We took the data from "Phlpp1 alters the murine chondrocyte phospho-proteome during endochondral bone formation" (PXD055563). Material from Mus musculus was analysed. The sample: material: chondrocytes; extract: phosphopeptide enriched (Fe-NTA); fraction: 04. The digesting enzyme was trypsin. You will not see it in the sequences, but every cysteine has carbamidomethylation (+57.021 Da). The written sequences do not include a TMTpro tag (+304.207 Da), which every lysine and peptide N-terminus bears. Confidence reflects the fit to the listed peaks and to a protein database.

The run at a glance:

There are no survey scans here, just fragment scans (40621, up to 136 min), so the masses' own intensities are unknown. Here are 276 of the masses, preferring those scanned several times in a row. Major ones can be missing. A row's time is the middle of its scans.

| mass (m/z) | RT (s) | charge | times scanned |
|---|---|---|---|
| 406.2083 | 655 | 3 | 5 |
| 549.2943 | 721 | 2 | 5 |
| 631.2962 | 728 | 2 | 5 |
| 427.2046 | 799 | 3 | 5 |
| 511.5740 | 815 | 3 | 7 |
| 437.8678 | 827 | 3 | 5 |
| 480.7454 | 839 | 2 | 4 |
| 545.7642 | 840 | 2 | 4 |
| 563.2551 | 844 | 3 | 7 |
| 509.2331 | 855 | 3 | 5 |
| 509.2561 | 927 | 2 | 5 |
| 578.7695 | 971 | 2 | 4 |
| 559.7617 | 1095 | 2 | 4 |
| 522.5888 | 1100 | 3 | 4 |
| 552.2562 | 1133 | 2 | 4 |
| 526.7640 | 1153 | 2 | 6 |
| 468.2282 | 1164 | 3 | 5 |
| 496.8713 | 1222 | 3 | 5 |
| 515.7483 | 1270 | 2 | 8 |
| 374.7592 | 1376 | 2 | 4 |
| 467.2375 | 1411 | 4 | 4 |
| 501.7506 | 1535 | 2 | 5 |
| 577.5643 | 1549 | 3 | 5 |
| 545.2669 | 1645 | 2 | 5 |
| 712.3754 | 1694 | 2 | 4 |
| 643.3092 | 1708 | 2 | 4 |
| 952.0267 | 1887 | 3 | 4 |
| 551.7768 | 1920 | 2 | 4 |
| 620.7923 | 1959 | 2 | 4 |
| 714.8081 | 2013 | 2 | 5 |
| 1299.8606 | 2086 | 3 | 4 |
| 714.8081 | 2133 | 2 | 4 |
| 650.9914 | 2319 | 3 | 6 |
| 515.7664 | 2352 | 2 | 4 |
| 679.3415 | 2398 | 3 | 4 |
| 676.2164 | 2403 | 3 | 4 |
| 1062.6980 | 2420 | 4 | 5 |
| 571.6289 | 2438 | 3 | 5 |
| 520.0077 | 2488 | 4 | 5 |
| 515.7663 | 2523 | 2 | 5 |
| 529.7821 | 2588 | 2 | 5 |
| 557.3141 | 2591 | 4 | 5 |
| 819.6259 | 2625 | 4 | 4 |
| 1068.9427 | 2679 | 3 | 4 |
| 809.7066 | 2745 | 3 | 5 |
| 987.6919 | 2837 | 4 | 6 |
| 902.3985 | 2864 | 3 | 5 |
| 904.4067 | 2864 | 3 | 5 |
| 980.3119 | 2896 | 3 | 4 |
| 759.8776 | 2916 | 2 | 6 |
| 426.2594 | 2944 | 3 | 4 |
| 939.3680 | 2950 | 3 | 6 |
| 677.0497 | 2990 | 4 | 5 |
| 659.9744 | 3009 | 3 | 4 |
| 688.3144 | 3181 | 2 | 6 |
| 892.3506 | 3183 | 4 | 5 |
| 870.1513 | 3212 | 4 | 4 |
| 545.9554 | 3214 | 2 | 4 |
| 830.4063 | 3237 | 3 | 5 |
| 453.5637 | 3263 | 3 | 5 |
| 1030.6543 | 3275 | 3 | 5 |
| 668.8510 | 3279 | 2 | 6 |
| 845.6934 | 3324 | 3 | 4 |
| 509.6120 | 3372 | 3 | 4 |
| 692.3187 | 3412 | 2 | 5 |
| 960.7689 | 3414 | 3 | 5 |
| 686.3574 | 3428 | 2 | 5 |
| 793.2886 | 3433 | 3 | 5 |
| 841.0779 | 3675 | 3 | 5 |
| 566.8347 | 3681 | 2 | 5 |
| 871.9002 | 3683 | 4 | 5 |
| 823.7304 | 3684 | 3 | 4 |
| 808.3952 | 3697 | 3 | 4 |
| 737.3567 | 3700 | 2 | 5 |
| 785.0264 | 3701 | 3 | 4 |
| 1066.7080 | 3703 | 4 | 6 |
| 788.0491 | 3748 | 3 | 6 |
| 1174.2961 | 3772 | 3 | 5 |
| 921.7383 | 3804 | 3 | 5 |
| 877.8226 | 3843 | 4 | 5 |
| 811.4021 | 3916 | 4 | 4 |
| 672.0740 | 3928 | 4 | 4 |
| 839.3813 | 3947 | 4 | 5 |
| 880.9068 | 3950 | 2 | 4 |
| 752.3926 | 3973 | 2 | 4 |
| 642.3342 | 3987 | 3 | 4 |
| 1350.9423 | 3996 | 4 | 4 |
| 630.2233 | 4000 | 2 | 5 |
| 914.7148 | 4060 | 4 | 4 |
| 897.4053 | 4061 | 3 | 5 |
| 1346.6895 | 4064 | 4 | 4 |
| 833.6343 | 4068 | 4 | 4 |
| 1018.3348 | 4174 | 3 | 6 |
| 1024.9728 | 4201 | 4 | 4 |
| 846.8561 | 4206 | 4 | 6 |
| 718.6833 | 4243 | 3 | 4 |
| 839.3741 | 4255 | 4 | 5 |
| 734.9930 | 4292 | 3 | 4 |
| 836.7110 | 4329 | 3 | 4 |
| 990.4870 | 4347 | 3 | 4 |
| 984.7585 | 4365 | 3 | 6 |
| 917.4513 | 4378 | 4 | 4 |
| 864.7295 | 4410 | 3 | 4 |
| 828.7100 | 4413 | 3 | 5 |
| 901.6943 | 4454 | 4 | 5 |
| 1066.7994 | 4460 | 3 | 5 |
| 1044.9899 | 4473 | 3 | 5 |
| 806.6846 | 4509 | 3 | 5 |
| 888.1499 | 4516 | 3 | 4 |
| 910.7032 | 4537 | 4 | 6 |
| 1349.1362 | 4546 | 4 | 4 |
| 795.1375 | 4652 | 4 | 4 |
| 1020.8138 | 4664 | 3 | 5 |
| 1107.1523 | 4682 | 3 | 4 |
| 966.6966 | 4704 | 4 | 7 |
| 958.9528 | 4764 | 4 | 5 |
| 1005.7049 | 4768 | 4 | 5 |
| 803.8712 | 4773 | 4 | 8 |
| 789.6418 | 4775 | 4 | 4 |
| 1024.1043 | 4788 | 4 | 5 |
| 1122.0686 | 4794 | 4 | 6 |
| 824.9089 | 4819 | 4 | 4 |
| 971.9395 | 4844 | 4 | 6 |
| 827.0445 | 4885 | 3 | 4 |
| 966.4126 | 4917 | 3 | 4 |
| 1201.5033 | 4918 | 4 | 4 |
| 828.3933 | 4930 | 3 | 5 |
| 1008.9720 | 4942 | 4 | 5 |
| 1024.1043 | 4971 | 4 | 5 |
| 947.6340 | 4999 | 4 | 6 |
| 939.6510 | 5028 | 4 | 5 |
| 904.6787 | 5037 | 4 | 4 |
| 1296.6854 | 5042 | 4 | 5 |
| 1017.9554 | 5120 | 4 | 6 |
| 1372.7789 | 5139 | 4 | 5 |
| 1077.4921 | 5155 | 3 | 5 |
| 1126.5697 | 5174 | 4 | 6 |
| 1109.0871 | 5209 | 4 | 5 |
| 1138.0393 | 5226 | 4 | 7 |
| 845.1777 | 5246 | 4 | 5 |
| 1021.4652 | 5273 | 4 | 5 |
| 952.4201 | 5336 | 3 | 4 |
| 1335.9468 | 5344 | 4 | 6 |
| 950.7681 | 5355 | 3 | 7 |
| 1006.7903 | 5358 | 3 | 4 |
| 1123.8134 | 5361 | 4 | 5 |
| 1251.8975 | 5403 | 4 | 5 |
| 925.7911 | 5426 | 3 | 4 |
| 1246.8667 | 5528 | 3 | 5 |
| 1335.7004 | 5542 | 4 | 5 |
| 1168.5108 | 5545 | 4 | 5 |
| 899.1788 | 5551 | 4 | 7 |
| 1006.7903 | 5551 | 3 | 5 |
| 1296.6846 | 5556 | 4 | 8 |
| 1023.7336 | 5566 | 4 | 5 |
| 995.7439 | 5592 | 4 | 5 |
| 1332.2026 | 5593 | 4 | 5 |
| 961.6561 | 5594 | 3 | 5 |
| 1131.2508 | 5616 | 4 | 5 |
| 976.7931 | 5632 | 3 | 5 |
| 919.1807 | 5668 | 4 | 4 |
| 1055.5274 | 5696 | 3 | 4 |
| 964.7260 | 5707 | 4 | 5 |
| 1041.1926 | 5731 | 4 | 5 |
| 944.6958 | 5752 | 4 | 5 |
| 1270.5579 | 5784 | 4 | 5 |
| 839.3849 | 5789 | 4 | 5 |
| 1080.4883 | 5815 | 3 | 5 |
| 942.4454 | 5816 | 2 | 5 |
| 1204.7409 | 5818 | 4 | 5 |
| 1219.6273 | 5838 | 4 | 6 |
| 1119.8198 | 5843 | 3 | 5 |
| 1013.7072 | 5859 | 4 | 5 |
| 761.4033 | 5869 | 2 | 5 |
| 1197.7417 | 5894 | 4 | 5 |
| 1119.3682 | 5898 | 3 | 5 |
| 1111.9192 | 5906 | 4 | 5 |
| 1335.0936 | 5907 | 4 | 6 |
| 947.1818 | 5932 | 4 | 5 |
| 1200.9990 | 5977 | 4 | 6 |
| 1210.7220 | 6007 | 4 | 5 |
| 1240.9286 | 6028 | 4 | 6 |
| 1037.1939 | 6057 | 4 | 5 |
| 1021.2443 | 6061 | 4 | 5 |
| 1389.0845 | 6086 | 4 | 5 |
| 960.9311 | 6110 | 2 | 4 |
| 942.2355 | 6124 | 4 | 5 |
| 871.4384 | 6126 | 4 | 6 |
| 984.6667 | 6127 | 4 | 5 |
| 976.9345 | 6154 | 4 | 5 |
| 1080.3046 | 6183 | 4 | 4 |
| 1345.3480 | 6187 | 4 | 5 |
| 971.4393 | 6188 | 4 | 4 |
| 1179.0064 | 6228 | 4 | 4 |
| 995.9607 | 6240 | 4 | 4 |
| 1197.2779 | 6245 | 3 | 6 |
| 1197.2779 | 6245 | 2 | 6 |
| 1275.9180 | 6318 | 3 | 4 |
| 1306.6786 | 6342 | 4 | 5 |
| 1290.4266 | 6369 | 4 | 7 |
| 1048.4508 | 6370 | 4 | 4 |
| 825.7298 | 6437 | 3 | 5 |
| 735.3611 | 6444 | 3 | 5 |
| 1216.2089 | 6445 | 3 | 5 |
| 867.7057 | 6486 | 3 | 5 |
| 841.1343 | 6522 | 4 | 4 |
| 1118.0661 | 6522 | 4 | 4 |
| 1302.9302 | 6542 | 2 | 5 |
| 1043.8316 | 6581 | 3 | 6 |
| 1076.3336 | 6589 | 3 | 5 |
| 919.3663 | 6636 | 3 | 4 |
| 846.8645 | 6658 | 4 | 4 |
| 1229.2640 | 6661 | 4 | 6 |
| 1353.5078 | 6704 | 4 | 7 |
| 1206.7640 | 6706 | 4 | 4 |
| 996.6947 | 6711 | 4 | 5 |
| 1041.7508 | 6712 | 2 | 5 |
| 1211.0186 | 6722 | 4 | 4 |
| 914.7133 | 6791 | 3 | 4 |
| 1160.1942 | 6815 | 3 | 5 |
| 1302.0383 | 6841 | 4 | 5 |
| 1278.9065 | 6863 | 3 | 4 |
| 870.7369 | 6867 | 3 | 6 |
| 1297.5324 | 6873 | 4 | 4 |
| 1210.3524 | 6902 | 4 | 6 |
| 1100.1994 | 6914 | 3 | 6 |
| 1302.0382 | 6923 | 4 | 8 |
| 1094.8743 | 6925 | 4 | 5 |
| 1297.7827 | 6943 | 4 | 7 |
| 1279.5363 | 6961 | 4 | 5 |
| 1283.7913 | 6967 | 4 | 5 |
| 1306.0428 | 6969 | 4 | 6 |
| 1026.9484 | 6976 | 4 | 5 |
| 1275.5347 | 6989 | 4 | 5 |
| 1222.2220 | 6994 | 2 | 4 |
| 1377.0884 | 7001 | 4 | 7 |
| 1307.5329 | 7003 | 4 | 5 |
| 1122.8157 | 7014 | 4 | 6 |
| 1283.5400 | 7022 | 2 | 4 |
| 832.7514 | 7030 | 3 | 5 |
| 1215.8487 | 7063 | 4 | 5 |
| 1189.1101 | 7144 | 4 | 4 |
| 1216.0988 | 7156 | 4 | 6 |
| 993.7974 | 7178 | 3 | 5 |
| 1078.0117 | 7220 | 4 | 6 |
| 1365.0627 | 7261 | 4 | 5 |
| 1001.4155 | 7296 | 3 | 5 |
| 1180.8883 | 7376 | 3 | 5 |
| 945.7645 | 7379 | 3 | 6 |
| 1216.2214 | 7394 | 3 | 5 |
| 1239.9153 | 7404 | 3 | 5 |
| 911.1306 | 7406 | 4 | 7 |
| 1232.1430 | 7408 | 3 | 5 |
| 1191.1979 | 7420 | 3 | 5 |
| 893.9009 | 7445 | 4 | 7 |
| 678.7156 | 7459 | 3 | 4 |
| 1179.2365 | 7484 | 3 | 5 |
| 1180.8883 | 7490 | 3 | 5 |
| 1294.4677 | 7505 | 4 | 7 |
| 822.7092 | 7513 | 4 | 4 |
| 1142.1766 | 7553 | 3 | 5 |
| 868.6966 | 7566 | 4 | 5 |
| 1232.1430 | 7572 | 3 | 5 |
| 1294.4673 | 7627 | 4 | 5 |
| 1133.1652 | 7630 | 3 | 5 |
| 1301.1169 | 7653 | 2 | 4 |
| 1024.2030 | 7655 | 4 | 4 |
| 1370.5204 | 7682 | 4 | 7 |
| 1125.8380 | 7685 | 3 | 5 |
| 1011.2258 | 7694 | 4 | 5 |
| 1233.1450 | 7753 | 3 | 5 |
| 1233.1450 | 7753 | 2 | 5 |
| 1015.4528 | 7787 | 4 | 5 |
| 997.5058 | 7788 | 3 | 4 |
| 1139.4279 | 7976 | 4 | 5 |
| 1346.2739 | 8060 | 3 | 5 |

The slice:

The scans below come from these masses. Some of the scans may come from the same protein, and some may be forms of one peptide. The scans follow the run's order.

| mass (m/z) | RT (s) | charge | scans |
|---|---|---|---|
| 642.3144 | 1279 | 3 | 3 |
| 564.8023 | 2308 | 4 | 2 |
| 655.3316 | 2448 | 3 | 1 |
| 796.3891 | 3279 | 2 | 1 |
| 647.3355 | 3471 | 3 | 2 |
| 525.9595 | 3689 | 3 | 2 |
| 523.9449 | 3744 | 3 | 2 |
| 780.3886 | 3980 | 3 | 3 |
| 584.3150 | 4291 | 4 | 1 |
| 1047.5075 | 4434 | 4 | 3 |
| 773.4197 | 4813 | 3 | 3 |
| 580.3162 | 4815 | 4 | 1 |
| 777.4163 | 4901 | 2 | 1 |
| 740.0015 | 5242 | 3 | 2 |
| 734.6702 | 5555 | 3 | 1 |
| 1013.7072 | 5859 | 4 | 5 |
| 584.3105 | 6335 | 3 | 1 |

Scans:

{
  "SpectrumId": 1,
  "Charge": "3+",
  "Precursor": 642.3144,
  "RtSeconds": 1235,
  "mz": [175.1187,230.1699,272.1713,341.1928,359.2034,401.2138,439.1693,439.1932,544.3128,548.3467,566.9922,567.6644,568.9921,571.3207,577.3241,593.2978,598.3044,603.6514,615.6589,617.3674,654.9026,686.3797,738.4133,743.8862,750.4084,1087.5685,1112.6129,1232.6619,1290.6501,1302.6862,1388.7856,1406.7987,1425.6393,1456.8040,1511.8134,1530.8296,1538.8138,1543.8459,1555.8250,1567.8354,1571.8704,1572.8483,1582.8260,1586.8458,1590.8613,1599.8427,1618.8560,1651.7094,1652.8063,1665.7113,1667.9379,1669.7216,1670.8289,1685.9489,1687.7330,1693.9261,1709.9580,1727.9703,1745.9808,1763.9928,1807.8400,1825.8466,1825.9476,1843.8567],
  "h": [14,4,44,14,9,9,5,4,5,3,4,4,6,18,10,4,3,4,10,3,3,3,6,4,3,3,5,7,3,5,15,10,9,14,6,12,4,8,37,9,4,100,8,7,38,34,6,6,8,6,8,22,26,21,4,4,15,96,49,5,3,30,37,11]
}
Ion assignments: 175.12 y1 +R, 272.17 y2 +P, 439.17 y3 +S[+79.9663], 548.35 b2 +SR, 743.89 b7++, 341.19 y3-H3PO4, 1112.61 y7-H3PO4, 617.37 b3-H3PO4, 1388.79 b7-H3PO4
Call: SRS[+79.9663]SHKDS[+79.9663]PR
Reliability: likely
Next best: S[+79.9663]RSSHKDS[+79.9663]PR (long shot); SRSS[+79.9663]HKDS[+79.9663]PR (long shot)

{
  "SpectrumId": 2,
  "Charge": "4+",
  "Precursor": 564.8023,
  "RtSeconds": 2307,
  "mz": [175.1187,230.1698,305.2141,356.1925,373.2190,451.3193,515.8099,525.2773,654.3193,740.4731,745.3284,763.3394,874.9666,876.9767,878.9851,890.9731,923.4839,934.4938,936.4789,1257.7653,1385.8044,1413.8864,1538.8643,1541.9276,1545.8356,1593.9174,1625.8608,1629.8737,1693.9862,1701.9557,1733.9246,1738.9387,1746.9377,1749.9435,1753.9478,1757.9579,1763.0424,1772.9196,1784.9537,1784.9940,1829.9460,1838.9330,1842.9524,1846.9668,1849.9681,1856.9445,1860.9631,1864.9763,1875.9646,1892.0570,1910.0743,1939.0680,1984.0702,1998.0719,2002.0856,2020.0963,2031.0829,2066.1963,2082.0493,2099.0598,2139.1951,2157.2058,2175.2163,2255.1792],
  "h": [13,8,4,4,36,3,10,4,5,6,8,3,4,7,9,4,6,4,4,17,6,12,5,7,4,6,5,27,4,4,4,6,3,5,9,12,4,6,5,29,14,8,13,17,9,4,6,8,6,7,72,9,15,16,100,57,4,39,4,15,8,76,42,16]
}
Ion assignments: 175.12 y1 +R, 373.22 y3 +PT, 1413.89 b4, 2082.05 b9, 356.19 y3-NH3, 745.33 y6-H3PO4, 1984.07 b9-H3PO4, 305.21 whole tag
Call: KEKDECT[+79.9663]PTR
Reliability: very likely

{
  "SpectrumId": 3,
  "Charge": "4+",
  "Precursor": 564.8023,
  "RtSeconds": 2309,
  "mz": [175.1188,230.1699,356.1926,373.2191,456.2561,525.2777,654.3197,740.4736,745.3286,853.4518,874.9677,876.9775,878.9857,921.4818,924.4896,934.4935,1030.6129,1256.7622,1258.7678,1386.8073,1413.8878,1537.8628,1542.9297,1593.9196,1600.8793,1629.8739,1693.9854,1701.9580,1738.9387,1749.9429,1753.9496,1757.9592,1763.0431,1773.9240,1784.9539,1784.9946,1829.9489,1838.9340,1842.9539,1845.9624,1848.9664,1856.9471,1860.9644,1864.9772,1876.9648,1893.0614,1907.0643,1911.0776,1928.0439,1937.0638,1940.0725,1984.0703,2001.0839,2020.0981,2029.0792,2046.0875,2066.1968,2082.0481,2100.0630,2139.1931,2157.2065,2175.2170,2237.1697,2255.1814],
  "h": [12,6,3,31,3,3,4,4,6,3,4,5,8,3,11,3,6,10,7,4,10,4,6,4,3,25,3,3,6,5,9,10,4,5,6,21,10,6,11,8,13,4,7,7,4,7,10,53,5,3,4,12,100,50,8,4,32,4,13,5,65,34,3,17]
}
The same precursor as scan 2 and at about the same time. Shared peaks include scan 2's b4, y1 and y3.
Ion assignments: 175.12 y1 +R, 373.22 y3 +PT, 1413.89 b4, 1542.93 b5 +E, 356.19 y3-NH3, 456.26 y4-H3PO4, 745.33 y6-H3PO4
Call: KEKDECT[+79.9663]PTR
Reliability: very likely

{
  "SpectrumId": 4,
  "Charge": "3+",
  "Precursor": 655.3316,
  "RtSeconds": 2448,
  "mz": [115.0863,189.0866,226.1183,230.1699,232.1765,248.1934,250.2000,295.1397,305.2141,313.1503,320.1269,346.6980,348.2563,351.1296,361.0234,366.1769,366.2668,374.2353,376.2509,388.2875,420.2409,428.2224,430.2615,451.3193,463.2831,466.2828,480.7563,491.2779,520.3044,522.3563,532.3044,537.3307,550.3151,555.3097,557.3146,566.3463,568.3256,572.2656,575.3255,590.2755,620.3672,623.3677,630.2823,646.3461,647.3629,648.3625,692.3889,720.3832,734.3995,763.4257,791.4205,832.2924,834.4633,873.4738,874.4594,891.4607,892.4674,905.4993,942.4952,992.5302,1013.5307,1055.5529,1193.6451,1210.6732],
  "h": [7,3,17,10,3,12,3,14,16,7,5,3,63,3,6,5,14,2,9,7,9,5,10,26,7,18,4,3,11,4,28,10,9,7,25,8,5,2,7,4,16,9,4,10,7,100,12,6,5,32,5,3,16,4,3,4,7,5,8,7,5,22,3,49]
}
Ion assignments: -
Call: unidentified

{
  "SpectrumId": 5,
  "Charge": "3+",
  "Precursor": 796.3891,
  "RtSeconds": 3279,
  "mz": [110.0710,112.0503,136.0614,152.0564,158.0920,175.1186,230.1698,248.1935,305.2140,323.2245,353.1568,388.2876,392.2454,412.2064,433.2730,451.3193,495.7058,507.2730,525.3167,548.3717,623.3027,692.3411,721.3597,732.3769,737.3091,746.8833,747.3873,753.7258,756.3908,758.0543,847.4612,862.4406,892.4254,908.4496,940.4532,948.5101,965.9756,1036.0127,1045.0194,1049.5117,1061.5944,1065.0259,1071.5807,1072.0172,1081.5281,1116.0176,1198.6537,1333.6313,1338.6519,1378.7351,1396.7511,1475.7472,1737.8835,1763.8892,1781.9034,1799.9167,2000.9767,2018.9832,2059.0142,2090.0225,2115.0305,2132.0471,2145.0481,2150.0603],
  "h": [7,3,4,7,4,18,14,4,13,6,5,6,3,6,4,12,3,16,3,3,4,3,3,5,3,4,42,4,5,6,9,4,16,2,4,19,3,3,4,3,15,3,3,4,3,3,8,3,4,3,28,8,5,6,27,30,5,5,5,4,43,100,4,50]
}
Ion assignments: 175.12 y1 +R, 847.46 y8, 948.51 y9 +T, 1061.59 y10 +L, 1198.65 y11 +H, 1396.75 y13 +PT, 940.45 y16++ +CRS[+79.9663], 392.25 b1 +S, 507.27 b2 +D, 412.21 b4++ +CR, 495.71 b5++ +S[+79.9663], 158.09 y1-NH3, 1378.74 y13-H2O, 1781.90 y16-H3PO4, 892.43 b5-H3PO4, 721.36 b10-H3PO4++, 908.45 b14-H3PO4++, 2000.98 b16-H3PO4, 110.07 immonium H, 305.21 whole tag
Call: SDCRS[+79.9663]PTHLTVSSTNALR with an M+1 precursor
Reliability: near certain

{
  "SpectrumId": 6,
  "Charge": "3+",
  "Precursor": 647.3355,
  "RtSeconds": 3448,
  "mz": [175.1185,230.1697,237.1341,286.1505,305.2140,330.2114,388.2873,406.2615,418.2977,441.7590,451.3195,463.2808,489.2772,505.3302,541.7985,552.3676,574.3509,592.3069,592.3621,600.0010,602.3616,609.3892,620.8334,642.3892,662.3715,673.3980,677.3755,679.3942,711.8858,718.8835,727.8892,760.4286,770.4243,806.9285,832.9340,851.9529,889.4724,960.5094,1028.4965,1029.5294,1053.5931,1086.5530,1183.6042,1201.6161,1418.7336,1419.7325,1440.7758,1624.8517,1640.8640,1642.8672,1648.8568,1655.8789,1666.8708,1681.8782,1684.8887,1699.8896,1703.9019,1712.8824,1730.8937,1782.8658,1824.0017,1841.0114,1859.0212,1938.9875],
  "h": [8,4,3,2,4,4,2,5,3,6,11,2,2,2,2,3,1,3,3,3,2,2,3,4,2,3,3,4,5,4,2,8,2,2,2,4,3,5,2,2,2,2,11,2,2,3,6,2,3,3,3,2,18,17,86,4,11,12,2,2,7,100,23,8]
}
Ion assignments: 175.12 y1 +R, 489.28 y4 +SVQ, 602.36 y5 +L, 673.40 y6 +A, 760.43 y7 +S, 889.47 y8 +E, 960.51 y9 +A, 406.26 b1 +T, 330.21 b3++ +PR, 286.15 y2-NH3, 1029.53 y10-H3PO4, 1086.55 y11-H3PO4, 1183.60 y12-H3PO4, 592.31 y12-H3PO4++, 718.88 y14-H3PO4++, 642.39 b3-NH3, 441.76 b6-H3PO4++, 541.80 b8-H3PO4++, 620.83 b10-H3PO4++, 677.38 b11-H3PO4++, 1440.78 b12-H3PO4, 770.42 b13-H3PO4++, 305.21 whole tag
Call: TPRPGS[+79.9663]AESALSVQR
Reliability: near certain

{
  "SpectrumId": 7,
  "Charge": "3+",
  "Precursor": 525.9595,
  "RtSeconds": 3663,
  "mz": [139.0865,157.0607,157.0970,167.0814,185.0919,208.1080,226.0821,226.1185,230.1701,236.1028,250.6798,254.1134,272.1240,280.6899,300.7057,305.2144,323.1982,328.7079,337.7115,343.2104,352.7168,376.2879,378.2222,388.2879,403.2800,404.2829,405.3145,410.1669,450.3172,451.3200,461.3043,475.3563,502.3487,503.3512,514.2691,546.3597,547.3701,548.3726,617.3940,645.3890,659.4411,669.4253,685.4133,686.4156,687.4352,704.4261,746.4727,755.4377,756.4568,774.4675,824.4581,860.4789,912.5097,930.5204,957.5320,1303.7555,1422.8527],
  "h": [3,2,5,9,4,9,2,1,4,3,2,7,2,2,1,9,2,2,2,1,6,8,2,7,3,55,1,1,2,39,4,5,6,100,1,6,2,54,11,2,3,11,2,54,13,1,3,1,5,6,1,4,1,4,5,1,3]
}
Ion assignments: 451.32 y1 +K, 548.37 y2 +P, 404.28 b1 +V, 503.35 b2 +V, 687.44 b4 +PS, 774.47 b5 +S, 617.39 y3-H3PO4, 704.43 y4-H3PO4, 352.72 y4-H3PO4++, 669.43 b4-H2O, 756.46 b5-H2O, 930.52 b7-H3PO4, 376.29 a1, 475.36 a2, 659.44 a4, 746.47 a5, 157.10 internal PS-CO, 167.08 internal PS-H2O, 185.09 internal PS, 254.11 internal PSS-H2O, 272.12 internal PSS, 305.21 whole tag
Call: VVPSSSS[+79.9663]PK
Reliability: very likely

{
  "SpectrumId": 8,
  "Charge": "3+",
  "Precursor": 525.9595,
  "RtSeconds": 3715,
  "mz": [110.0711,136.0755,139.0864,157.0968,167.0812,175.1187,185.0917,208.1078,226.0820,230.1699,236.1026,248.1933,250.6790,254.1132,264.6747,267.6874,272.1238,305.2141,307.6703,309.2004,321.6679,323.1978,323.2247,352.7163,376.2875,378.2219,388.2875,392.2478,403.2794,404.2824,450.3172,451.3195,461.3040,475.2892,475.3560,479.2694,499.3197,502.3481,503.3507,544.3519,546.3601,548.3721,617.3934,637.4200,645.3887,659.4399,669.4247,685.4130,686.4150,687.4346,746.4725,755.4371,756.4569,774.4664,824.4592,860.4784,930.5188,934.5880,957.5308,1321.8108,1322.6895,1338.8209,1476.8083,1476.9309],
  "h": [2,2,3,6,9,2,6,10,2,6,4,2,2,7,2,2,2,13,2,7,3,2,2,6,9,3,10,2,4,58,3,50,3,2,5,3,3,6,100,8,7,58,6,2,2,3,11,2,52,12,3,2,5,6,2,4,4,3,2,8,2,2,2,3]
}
Same precursor as scan 7. Shared peaks include that scan's b1, b2, b4, b5, y1 and y2.
Ion assignments: 451.32 y1 +K, 548.37 y2 +P, 404.28 b1 +V, 503.35 b2 +V, 687.43 b4 +PS, 774.47 b5 +S, 617.39 y3-H3PO4, 309.20 y3-H3PO4++, 352.72 y4-H3PO4++, 669.42 b4-H2O, 756.46 b5-H2O, 930.52 b7-H3PO4, 376.29 a1, 475.36 a2, 659.44 a4, 746.47 a5, 157.10 internal PS-CO, 167.08 internal PS-H2O, 185.09 internal PS, 254.11 internal PSS-H2O, 272.12 internal PSS, 305.21 whole tag
Call: VVPSSSS[+79.9663]PK
Reliability: near certain

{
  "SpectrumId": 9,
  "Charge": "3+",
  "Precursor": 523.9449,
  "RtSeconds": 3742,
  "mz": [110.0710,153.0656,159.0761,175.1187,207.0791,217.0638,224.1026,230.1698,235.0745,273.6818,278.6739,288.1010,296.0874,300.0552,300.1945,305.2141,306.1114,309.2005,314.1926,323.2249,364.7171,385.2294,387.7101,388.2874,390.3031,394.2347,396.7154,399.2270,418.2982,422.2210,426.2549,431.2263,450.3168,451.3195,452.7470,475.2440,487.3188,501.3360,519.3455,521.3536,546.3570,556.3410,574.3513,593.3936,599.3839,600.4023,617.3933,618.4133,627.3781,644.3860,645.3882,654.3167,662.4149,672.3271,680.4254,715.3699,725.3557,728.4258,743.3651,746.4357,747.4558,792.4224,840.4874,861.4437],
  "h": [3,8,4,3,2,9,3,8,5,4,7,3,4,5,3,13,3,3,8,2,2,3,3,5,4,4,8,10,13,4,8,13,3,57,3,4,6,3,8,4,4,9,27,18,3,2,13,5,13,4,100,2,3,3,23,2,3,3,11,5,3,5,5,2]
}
Ion assignments: 451.32 y1 +K, 593.39 y3 +AA, 680.43 y4 +S, 418.30 b1 +L, 672.33 b3 +S[+79.9663]S, 743.37 b4 +A, 662.41 y4-H2O, 487.32 b2-H3PO4, 574.35 b3-H3PO4, 654.32 b3-H2O, 645.39 b4-H3PO4, 725.36 b4-H2O, 792.42 b5-H3PO4, 390.30 a1, 715.37 a4, 159.08 internal SA, 207.08 internal M[+15.9949]S-CO, 217.06 internal M[+15.9949]S-H2O, 235.07 internal M[+15.9949]S, 288.10 internal SAM[+15.9949]-H2O, 306.11 internal SAM[+15.9949], 305.21 whole tag
Call: LS[+79.9663]SAM[+15.9949]SAAK
Reliability: very likely
Next best: LSS[+79.9663]AM[+15.9949]SAAK (long shot)

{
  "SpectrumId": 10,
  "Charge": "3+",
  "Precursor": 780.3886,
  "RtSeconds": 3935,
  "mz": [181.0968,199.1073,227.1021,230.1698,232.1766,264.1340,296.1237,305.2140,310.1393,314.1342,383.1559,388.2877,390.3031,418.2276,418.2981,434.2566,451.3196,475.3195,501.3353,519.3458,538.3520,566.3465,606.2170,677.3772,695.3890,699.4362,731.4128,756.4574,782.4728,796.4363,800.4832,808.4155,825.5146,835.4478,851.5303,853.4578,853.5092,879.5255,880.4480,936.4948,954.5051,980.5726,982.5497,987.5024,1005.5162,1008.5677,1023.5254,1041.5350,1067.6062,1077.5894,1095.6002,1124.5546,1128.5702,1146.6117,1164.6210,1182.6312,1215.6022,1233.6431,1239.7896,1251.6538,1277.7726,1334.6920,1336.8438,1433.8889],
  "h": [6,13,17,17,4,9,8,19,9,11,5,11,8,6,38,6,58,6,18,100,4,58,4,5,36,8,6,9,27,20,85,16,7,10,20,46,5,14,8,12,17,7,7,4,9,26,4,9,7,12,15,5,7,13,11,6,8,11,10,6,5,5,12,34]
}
Ion assignments: 451.32 y1 +K, 566.35 y2 +D, 695.39 y3 +E, 796.44 y4 +T, 853.46 y5 +G, 954.51 y6 +T, 1041.54 y7 +S, 1128.57 y8 +S, 1215.60 y9 +S, 418.30 b1 +L, 519.35 b2 +T, 1124.55 b7, 677.38 y3-H2O, 835.45 y5-H2O, 418.23 y5-H2O++, 936.49 y6-H2O, 1023.53 y7-H2O, 501.34 b2-H2O, 699.44 b4-H2O, 800.48 b5-H3PO4, 880.45 b5-H2O, 390.30 a1, 181.10 internal TP-H2O, 199.11 internal TP, 227.10 internal PE, 296.12 internal PES-H2O, 314.13 internal PES, 606.22 internal PTT[+79.9663]PE, 305.21 whole tag
Call: LTPTT[+79.9663]PESSSTGTEDK
Reliability: likely
Next best: LTPT[+79.9663]TPESSSTGTEDK (long shot)

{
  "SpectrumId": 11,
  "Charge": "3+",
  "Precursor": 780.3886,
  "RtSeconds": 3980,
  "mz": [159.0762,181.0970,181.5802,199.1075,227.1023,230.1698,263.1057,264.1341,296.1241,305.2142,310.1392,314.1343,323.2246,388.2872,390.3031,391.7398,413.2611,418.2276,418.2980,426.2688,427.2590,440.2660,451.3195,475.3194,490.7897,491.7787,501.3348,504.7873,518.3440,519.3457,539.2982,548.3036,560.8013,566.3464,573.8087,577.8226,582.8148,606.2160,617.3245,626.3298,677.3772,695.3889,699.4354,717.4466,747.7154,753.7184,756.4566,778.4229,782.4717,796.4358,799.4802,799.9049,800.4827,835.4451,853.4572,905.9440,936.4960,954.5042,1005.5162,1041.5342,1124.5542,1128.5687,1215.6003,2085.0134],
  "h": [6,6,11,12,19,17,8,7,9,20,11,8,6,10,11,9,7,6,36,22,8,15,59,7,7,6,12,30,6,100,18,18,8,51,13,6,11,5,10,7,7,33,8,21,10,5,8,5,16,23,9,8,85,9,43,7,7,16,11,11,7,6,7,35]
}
Ion assignments: 451.32 y1 +K, 566.35 y2 +D, 695.39 y3 +E, 796.44 y4 +T, 853.46 y5 +G, 954.50 y6 +T, 1041.53 y7 +S, 1128.57 y8 +S, 1215.60 y9 +S, 418.30 b1 +L, 519.35 b2 +T, 717.45 b4 +PT, 1124.55 b7 +T[+79.9663]PE, 677.38 y3-H2O, 778.42 y4-H2O, 835.45 y5-H2O, 418.23 y5-H2O++, 936.50 y6-H2O, 501.33 b2-H2O, 699.44 b4-H2O, 800.48 b5-H3PO4, 390.30 a1, 159.08 internal TG, 181.10 internal TP-H2O, 199.11 internal TP, 227.10 internal PE, 296.12 internal PES-H2O, 314.13 internal PES, 606.22 internal PTT[+79.9663]PE, 305.21 whole tag
Call: LTPTT[+79.9663]PESSSTGTEDK
Reliability: near certain

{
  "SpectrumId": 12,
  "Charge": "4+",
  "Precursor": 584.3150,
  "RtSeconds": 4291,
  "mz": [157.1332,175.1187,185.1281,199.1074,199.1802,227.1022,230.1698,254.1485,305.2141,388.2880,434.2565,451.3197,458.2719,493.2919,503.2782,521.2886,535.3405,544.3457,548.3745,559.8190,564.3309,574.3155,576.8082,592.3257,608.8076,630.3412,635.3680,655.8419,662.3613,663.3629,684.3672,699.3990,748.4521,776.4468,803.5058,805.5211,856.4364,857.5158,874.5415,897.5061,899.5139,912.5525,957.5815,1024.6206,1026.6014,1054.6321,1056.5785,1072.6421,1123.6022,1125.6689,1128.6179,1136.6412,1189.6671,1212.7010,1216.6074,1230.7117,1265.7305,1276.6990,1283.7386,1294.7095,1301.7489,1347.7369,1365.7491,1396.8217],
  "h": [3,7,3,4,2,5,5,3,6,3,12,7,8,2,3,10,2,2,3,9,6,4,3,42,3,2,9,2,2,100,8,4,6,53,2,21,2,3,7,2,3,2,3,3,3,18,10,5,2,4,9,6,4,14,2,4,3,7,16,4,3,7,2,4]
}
Ion assignments: 175.12 y1 +R, 805.52 y4 +PTK, 1216.61 y7 +PM[+15.9949]S[+79.9663], 608.81 y7++, 434.26 b1 +E, 521.29 b2 +S, 592.33 b3 +A, 663.36 b4 +A, 776.45 b5 +L, 874.54 y5-H3PO4, 576.81 y7-CH4SO++, 1189.67 y8-H3PO4, 1276.70 y9-H3PO4, 1347.74 y10-H3PO4, 503.28 b2-H2O, 574.32 b3-H2O, 493.29 a2, 564.33 a3, 635.37 a4, 748.45 a5, 559.82 precursor-H3PO4++++, 157.13 internal AL-CO, 185.13 internal AL, 199.11 internal PT, 305.21 whole tag
Call: ESAALLASAPM[+15.9949]S[+79.9663]PTKR
Reliability: near certain

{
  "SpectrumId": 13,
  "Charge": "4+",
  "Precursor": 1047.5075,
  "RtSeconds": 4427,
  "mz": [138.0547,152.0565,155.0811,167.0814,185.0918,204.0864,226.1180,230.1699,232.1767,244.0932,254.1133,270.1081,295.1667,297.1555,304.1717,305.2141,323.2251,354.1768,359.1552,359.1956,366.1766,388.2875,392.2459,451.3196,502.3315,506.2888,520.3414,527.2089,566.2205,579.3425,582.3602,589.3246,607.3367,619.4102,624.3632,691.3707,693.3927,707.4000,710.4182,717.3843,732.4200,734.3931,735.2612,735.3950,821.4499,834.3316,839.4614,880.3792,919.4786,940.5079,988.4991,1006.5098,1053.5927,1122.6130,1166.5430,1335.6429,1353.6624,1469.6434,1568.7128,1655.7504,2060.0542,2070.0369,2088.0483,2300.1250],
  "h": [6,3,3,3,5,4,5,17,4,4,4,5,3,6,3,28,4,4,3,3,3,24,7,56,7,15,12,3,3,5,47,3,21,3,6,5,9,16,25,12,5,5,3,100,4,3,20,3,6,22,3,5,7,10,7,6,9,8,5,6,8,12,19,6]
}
Ion assignments: 451.32 y1 +K, 582.36 y2 +M, 710.42 y3 +Q, 839.46 y4 +E, 940.51 y5 +T, 1053.59 y6 +L, 392.25 b1 +S, 506.29 b2 +N, 607.34 b3 +T, 735.40 b4 +Q, 919.48 b6 +PS, 1006.51 b7 +S, 1166.54 b8 +C, 1469.64 b11 +SSE, 1568.71 b12 +V, 1655.75 b13 +S, 2088.05 b14 +K, 2300.13 b16 +PD, 693.39 y3-NH3, 821.45 y4-H2O, 1122.61 y7-H3PO4, 589.32 b3-H2O, 717.38 b4-H2O, 988.50 b7-H2O, 2070.04 b14-H2O, 579.34 a3, 707.40 a4, 2060.05 a14, 155.08 internal GP, 167.08 internal PS-H2O, 185.09 internal PS, 226.12 internal QP, 244.09 internal DGA, 270.11 internal PDG, 297.16 internal PAQ, 354.18 internal GPAQ, 359.16 internal TEQ, 502.33 internal SK-H2O, 520.34 internal SK, 527.21 internal PDGAGE, 619.41 internal VSK, 732.42 internal SKPD, 305.21 whole tag
Call: SNTQPSSCSSEVSKPDGAGEGPAQS[+79.9663]LTEQMK
Reliability: near certain

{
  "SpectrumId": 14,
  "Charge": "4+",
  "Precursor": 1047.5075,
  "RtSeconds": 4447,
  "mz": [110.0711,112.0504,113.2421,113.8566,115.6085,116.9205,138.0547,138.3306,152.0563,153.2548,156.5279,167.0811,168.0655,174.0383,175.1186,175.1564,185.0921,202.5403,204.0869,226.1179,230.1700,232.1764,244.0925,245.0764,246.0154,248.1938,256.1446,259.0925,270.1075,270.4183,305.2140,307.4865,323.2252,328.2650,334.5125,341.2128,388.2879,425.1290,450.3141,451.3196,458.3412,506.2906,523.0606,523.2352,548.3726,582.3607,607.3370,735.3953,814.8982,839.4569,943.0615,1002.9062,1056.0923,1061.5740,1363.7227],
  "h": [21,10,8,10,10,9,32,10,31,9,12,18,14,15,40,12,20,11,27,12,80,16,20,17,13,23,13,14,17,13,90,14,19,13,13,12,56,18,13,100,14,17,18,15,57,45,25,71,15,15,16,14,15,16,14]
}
Ion assignments: 451.32 y1 +K, 582.36 y2 +M, 839.46 y4 +EQ, 506.29 b2 +SN, 607.34 b3 +T, 735.40 b4 +Q, 226.12 internal GPA, 244.09 internal DGA, 270.11 internal PDG, 305.21 whole tag
Call: SNTQPS[+79.9663]SCSSEVSKPDGAGEGPAQSLTEQMK
Reliability: long shot
Next best: SNTQPSS[+79.9663]CSSEVSKPDGAGEGPAQSLTEQMK (long shot); SNTQPSSCSSEVSKPDGAGEGPAQS[+79.9663]LTEQMK (long shot); SNTQPSSCSSEVSKPDGAGEGPAQSLT[+79.9663]EQMK (long shot)

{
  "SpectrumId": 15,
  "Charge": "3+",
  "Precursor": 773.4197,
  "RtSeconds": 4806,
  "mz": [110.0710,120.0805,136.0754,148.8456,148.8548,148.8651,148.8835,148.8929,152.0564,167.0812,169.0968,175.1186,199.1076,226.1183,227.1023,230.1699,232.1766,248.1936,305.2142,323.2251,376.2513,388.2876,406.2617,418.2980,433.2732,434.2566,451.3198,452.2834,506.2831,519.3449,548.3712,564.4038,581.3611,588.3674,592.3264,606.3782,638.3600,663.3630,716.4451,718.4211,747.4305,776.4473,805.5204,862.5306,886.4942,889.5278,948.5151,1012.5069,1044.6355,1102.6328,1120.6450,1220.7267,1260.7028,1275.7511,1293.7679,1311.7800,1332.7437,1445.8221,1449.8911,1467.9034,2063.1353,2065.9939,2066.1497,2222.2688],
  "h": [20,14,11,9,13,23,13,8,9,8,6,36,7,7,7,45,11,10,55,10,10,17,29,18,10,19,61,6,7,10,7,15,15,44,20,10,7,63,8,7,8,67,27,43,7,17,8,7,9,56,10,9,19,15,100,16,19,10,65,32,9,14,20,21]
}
Against scan 12, this peptide measures about 15.99 Da lighter. Recurring here: that scan's b1, b3, b4, b5, y1 and y4.
Ion assignments: 175.12 y1 +R, 805.52 y4 +PTK, 434.26 b1 +E, 592.33 b3 +SA, 663.36 b4 +A, 776.45 b5 +L, 889.53 b6 +L, 1102.63 y7-H3PO4, 1260.70 y9-H3PO4, 406.26 a1, 305.21 whole tag
Call: ESAALLASAPMS[+79.9663]PTKR
Reliability: very likely
Next best: ESAALLAS[+79.9663]APMSPTKR (long shot)

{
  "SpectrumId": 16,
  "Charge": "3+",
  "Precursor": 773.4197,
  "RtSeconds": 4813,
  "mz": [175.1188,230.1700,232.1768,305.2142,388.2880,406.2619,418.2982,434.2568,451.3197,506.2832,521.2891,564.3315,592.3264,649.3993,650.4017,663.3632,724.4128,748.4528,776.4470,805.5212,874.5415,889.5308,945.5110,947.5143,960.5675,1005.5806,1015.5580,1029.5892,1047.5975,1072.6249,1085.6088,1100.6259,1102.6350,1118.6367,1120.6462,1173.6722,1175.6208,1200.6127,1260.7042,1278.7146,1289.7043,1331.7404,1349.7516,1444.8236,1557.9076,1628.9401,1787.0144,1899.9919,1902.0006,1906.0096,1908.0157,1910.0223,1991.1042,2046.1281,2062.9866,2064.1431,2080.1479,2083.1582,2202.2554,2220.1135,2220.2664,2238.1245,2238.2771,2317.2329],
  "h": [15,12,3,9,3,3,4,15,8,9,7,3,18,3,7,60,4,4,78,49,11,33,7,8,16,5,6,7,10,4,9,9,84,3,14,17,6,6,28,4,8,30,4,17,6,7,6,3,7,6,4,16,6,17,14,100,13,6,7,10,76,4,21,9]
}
The same precursor as scan 15 and at about the same time. Shared peaks include that scan's b1, b3, b4, b5, b6, y1 and y4.
Ion assignments: 175.12 y1 +R, 805.52 y4 +PTK, 1200.61 y7 +PMS[+79.9663], 434.26 b1 +E, 521.29 b2 +S, 592.33 b3 +A, 663.36 b4 +A, 776.45 b5 +L, 889.53 b6 +L, 960.57 b7 +A, 1047.60 b8 +S, 1118.64 b9 +A, 874.54 y5-H3PO4, 1005.58 y6-H3PO4, 1102.64 y7-H3PO4, 1173.67 y8-H3PO4, 1260.70 y9-H3PO4, 1331.74 y10-H3PO4, 1444.82 y11-H3PO4, 1557.91 y12-H3PO4, 1628.94 y13-H3PO4, 1787.01 y15-H3PO4, 1029.59 b8-H2O, 1100.63 b9-H2O, 406.26 a1, 564.33 a3, 748.45 a5, 305.21 whole tag
Call: ESAALLASAPMS[+79.9663]PTKR
Reliability: near certain

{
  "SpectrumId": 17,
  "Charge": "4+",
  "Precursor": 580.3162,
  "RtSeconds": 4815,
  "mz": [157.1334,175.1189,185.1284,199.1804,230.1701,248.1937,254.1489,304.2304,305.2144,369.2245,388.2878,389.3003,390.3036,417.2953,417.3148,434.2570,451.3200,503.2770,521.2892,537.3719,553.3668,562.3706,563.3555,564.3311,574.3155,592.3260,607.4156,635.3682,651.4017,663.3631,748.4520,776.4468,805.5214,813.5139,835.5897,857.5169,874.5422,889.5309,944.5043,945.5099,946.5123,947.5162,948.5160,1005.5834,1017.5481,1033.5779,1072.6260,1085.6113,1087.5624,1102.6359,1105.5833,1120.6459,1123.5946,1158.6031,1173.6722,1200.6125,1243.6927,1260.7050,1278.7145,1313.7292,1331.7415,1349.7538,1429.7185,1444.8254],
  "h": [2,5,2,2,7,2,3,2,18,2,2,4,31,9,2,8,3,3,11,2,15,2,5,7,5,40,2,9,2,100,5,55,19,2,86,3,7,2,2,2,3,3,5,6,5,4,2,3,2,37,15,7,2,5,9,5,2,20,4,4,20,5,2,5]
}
Same neutral mass as scan 15, in a different charge state and at about the same time. The peaks in common include scan 15's b1, b3, b4, b5, b6, y1 and y4.
Ion assignments: 175.12 y1 +R, 607.42 y2 +K, 805.52 y4 +PT, 1200.61 y7 +PMS[+79.9663], 1429.72 y10 +ASA, 434.26 b1 +E, 521.29 b2 +S, 592.33 b3 +A, 663.36 b4 +A, 776.45 b5 +L, 889.53 b6 +L, 874.54 y5-H3PO4, 1005.58 y6-H3PO4, 1102.64 y7-H3PO4, 1173.67 y8-H3PO4, 1260.71 y9-H3PO4, 1331.74 y10-H3PO4, 1444.83 y11-H3PO4, 503.28 b2-H2O, 574.32 b3-H2O, 564.33 a3, 635.37 a4, 748.45 a5, 157.13 internal AL-CO, 185.13 internal AL, 305.21 whole tag
Call: ESAALLASAPMS[+79.9663]PTKR
Reliability: near certain

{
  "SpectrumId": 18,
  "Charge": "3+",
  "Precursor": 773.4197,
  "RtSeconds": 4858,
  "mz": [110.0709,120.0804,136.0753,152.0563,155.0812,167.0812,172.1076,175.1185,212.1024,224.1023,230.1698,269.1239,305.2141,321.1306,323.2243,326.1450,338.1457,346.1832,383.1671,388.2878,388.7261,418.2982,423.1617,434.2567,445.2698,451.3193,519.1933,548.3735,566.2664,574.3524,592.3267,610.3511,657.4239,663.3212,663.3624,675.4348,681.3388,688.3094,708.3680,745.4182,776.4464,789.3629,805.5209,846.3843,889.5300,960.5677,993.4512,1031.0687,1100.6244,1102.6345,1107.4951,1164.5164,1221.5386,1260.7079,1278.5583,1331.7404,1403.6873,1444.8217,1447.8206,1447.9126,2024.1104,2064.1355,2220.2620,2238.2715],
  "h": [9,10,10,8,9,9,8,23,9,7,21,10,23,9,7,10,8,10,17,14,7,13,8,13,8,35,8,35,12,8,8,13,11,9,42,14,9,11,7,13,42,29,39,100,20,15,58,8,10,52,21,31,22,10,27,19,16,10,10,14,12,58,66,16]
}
The same precursor as scan 15. Recurring here: scan 15's b1, b3, b4, b5, b6, y1 and y4.
Ion assignments: 175.12 y1 +R, 805.52 y4 +PTK, 434.26 b1 +E, 592.33 b3 +SA, 663.36 b4 +A, 776.45 b5 +L, 889.53 b6 +L, 960.57 b7 +A, 1102.63 y7-H3PO4, 1260.71 y9-H3PO4, 1331.74 y10-H3PO4, 1444.82 y11-H3PO4, 1100.62 b9-H2O, 305.21 whole tag
Call: ESAALLASAPMS[+79.9663]PTKR
Reliability: near certain

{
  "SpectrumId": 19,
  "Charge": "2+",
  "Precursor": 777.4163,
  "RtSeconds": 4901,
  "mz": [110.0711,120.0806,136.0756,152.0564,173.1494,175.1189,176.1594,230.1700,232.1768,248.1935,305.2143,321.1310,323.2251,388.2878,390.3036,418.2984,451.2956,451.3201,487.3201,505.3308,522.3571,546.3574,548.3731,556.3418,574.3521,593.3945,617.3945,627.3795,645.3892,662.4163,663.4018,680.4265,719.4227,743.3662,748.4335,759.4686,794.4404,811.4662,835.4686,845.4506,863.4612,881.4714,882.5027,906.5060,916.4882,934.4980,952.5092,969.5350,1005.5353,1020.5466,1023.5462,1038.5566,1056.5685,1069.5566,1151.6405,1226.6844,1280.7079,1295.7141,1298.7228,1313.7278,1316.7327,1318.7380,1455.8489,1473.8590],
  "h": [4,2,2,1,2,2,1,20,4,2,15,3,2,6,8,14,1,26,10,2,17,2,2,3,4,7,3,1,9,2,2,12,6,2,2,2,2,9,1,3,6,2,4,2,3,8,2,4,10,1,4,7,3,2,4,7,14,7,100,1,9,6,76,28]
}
Against scan 9, this peptide measures about 15.99 Da lighter. The peaks in common include scan 9's b1, b4, y1, y3 and y4.
Ion assignments: 451.32 y1 +K, 522.36 y2 +A, 593.39 y3 +A, 680.43 y4 +S, 811.47 y5 +M, 882.50 y6 +A, 969.54 y7 +S, 418.30 b1 +L, 743.37 b4 +S[+79.9663]SA, 505.33 y2-NH3, 662.42 y4-H2O, 663.40 y4-NH3, 794.44 y5-NH3, 952.51 y7-NH3, 1038.56 y8-H3PO4, 487.32 b2-H3PO4, 574.35 b3-H3PO4, 645.39 b4-H3PO4, 863.46 b6-H3PO4, 934.50 b7-H3PO4, 1005.54 b8-H3PO4, 390.30 a1, 305.21 whole tag
Call: LS[+79.9663]SAMSAAK
Reliability: very likely
Next best: LSS[+79.9663]AMSAAK (long shot)

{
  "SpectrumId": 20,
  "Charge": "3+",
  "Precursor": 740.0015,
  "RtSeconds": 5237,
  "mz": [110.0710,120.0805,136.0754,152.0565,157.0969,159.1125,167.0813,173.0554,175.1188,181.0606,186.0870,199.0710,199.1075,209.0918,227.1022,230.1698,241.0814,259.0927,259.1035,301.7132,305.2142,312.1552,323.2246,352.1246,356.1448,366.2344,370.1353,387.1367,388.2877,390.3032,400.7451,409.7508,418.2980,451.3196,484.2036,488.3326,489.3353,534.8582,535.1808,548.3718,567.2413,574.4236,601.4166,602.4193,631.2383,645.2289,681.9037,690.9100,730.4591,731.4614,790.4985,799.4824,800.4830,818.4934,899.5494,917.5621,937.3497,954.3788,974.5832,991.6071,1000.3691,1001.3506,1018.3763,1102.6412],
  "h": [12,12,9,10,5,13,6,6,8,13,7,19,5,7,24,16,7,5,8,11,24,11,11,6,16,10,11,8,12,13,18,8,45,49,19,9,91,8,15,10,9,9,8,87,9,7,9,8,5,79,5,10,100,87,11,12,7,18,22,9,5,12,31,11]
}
Ion assignments: 418.30 b1 +I, 489.34 b2 +A, 602.42 b3 +L, 731.46 b4 +E, 818.49 b5 +S, 917.56 b6 +V, 974.58 b7 +G, 1102.64 b8 +Q, 173.06 y2-NH3, 259.10 y3-H3PO4, 535.18 y5-H3PO4, 1018.38 y9-H3PO4, 800.48 b5-H2O, 899.55 b6-H2O, 390.30 a1, 574.42 a3, 790.50 a5, 157.10 internal VG, 186.09 internal GQ, 199.11 internal PE-CO, 209.09 internal PE-H2O, 227.10 internal PE, 241.08 internal EE-H2O, 259.09 internal EE, 356.14 internal PEE, 484.20 internal QPEE, 631.24 internal PEEQM[+15.9949], 305.21 whole tag
Call: IALESVGQPEEQM[+15.9949]ES[+79.9663]GN
Reliability: near certain

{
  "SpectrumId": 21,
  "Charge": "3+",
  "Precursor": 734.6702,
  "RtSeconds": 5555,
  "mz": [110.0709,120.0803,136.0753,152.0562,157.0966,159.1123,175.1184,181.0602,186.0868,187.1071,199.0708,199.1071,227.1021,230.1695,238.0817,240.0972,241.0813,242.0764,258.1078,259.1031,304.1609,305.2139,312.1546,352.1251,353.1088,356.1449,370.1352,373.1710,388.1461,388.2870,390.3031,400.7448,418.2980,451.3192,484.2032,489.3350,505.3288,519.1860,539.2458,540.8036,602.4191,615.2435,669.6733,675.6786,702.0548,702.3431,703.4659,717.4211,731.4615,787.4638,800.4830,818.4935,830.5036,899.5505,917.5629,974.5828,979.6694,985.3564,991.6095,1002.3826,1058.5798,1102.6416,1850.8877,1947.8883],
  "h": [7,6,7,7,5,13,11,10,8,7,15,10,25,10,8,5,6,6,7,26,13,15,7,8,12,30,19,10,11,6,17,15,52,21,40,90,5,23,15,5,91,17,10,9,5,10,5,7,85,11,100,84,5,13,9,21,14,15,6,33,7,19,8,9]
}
Relative to scan 20, this peptide measures about 15.99 Da lighter. Shared peaks include scan 20's b1, b2, b3, b4, b5, b6, b7 and b8.
Ion assignments: 418.30 b1 +I, 489.34 b2 +A, 602.42 b3 +L, 731.46 b4 +E, 818.49 b5 +S, 917.56 b6 +V, 974.58 b7 +G, 1102.64 b8 +Q, 259.10 y3-H3PO4, 388.15 y4-H3PO4, 519.19 y5-H3PO4, 1002.38 y9-H3PO4, 800.48 b5-H2O, 899.55 b6-H2O, 390.30 a1, 703.47 a4, 157.10 internal VG, 159.11 internal SV-CO, 186.09 internal GQ, 187.11 internal SV, 199.11 internal PE-CO, 227.10 internal PE, 240.10 internal EQ-H2O, 258.11 internal EQ, 356.14 internal PEE, 373.17 internal ESVG, 484.20 internal QPEE, 615.24 internal PEEQM, 305.21 whole tag
Call: IALESVGQPEEQMES[+79.9663]GN
Reliability: near certain

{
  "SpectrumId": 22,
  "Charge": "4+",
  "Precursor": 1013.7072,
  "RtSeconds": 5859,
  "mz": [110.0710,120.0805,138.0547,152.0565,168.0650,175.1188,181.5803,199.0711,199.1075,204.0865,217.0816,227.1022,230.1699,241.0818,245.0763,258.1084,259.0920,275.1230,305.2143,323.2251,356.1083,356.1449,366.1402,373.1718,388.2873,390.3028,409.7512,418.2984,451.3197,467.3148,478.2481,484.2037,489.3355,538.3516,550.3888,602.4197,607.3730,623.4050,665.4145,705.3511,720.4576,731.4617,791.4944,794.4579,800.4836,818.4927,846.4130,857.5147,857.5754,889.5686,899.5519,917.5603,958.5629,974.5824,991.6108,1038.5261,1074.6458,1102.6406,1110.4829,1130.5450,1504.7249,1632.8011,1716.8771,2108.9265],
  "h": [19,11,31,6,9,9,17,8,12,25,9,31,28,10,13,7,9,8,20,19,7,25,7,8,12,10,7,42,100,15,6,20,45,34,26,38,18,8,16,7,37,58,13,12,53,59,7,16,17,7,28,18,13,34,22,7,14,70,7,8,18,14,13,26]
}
Compared with scan 21, this peptide measures about 1849.81 Da heavier. Recurring here: that scan's b1, b2, b3, b4, b5, b6, b7 and b8.
Ion assignments: 451.32 y1 +K, 538.35 y2 +S, 705.35 y3 +S[+79.9663], 478.25 y5++ +HL, 418.30 b1 +I, 489.34 b2 +A, 602.42 b3 +L, 731.46 b4 +E, 818.49 b5 +S, 917.56 b6 +V, 974.58 b7 +G, 1102.64 b8 +Q, 1716.88 b13, 607.37 y3-H3PO4, 720.46 y4-H3PO4, 857.51 y5-H3PO4, 958.56 y6-H3PO4, 1038.53 y6-H2O, 2108.93 y17-H3PO4, 800.48 b5-H2O, 899.55 b6-H2O, 390.30 a1, 889.57 a6, 1074.65 a8, 199.07 internal ES-H2O, 199.11 internal PE-CO, 217.08 internal ES, 227.10 internal PE, 241.08 internal EE-H2O, 258.11 internal EQ, 259.09 internal EE, 356.14 internal PEE, 373.17 internal ESVG, 484.20 internal QPEE, 110.07 immonium H, 305.21 whole tag
Call: IALESVGQPEEQMESGNCSGGDDDWTHLS[+79.9663]SK
Reliability: near certain

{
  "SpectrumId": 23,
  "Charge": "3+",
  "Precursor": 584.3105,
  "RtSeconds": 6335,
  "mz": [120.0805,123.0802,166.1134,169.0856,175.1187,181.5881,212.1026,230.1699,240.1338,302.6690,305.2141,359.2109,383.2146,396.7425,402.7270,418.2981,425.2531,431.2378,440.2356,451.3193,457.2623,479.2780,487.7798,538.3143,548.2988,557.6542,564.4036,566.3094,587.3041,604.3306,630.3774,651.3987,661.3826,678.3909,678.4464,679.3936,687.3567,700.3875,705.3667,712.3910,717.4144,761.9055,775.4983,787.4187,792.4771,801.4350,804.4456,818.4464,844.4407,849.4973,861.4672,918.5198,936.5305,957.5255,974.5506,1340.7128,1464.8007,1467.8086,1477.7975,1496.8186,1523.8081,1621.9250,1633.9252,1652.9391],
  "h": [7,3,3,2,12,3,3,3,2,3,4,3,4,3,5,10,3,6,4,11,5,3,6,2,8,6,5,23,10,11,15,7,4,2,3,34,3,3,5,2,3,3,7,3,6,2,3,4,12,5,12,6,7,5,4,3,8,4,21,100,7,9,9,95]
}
Ion assignments: -
Call: not identified

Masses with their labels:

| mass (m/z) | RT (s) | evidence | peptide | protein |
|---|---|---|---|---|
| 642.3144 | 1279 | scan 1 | SRS[+79.9663]SHKDS[+79.9663]PR (site uncertain) | U2surp |
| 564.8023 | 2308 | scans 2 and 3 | KEKDECT[+79.9663]PTR | U2surp |
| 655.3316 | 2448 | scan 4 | unknown | - |
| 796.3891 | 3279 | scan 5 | SDCRS[+79.9663]PTHLTVSSTNALR with an M+1 precursor | Jmjd1c |
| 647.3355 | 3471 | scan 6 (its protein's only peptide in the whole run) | TPRPGS[+79.9663]AESALSVQR | Zdhhc8 (rests on one peptide) |
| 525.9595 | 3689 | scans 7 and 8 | VVPSSSS[+79.9663]PK | Jmjd1c |
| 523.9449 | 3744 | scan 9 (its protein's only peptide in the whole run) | LS[+79.9663]SAM[+15.9949]SAAK (site uncertain) | Mdh1 (rests on one peptide) |
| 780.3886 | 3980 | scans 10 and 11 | LTPTT[+79.9663]PESSSTGTEDK | Sqstm1 |
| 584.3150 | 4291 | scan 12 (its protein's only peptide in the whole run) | ESAALLASAPM[+15.9949]S[+79.9663]PTKR | Scnm1 (rests on one peptide) |
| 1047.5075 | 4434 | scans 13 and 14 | SNTQPSSCSSEVSKPDGAGEGPAQS[+79.9663]LTEQMK | Sqstm1 |
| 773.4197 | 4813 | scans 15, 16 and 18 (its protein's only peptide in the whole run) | ESAALLASAPMS[+79.9663]PTKR | Scnm1 (rests on one peptide) |
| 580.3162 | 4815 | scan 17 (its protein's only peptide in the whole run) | ESAALLASAPMS[+79.9663]PTKR | Scnm1 (rests on one peptide) |
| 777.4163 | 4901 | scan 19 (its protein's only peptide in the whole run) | LS[+79.9663]SAMSAAK (site uncertain) | Mdh1 (rests on one peptide) |
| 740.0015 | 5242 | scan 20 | IALESVGQPEEQM[+15.9949]ES[+79.9663]GN | Sqstm1 |
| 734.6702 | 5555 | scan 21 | IALESVGQPEEQMES[+79.9663]GN | Sqstm1 |
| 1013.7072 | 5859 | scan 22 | IALESVGQPEEQMESGNCSGGDDDWTHLS[+79.9663]SK | Sqstm1 |
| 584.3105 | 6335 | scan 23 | unknown | - |

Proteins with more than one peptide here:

- Scans 1, 2 and 3: 2 peptides of U2 snRNP-associated SURP motif-containing protein (U2surp, Q6NV83). These scans cover residues 913-922 and 967-976 of its 1029 residues.
- Scans 5, 7 and 8: 2 peptides of Probable JmjC domain-containing histone demethylation protein 2C (Jmjd1c, Q69ZK6). These scans cover residues 865-873 and 992-1009 of its 2350 residues.
- Scans 10, 11, 13, 20, 21 and 22: 4 peptides of Sequestosome-1 (Sqstm1, Q64337). These scans cover residues 268-314 and 316-346 of its 442 residues. Scan 14 may belong here too.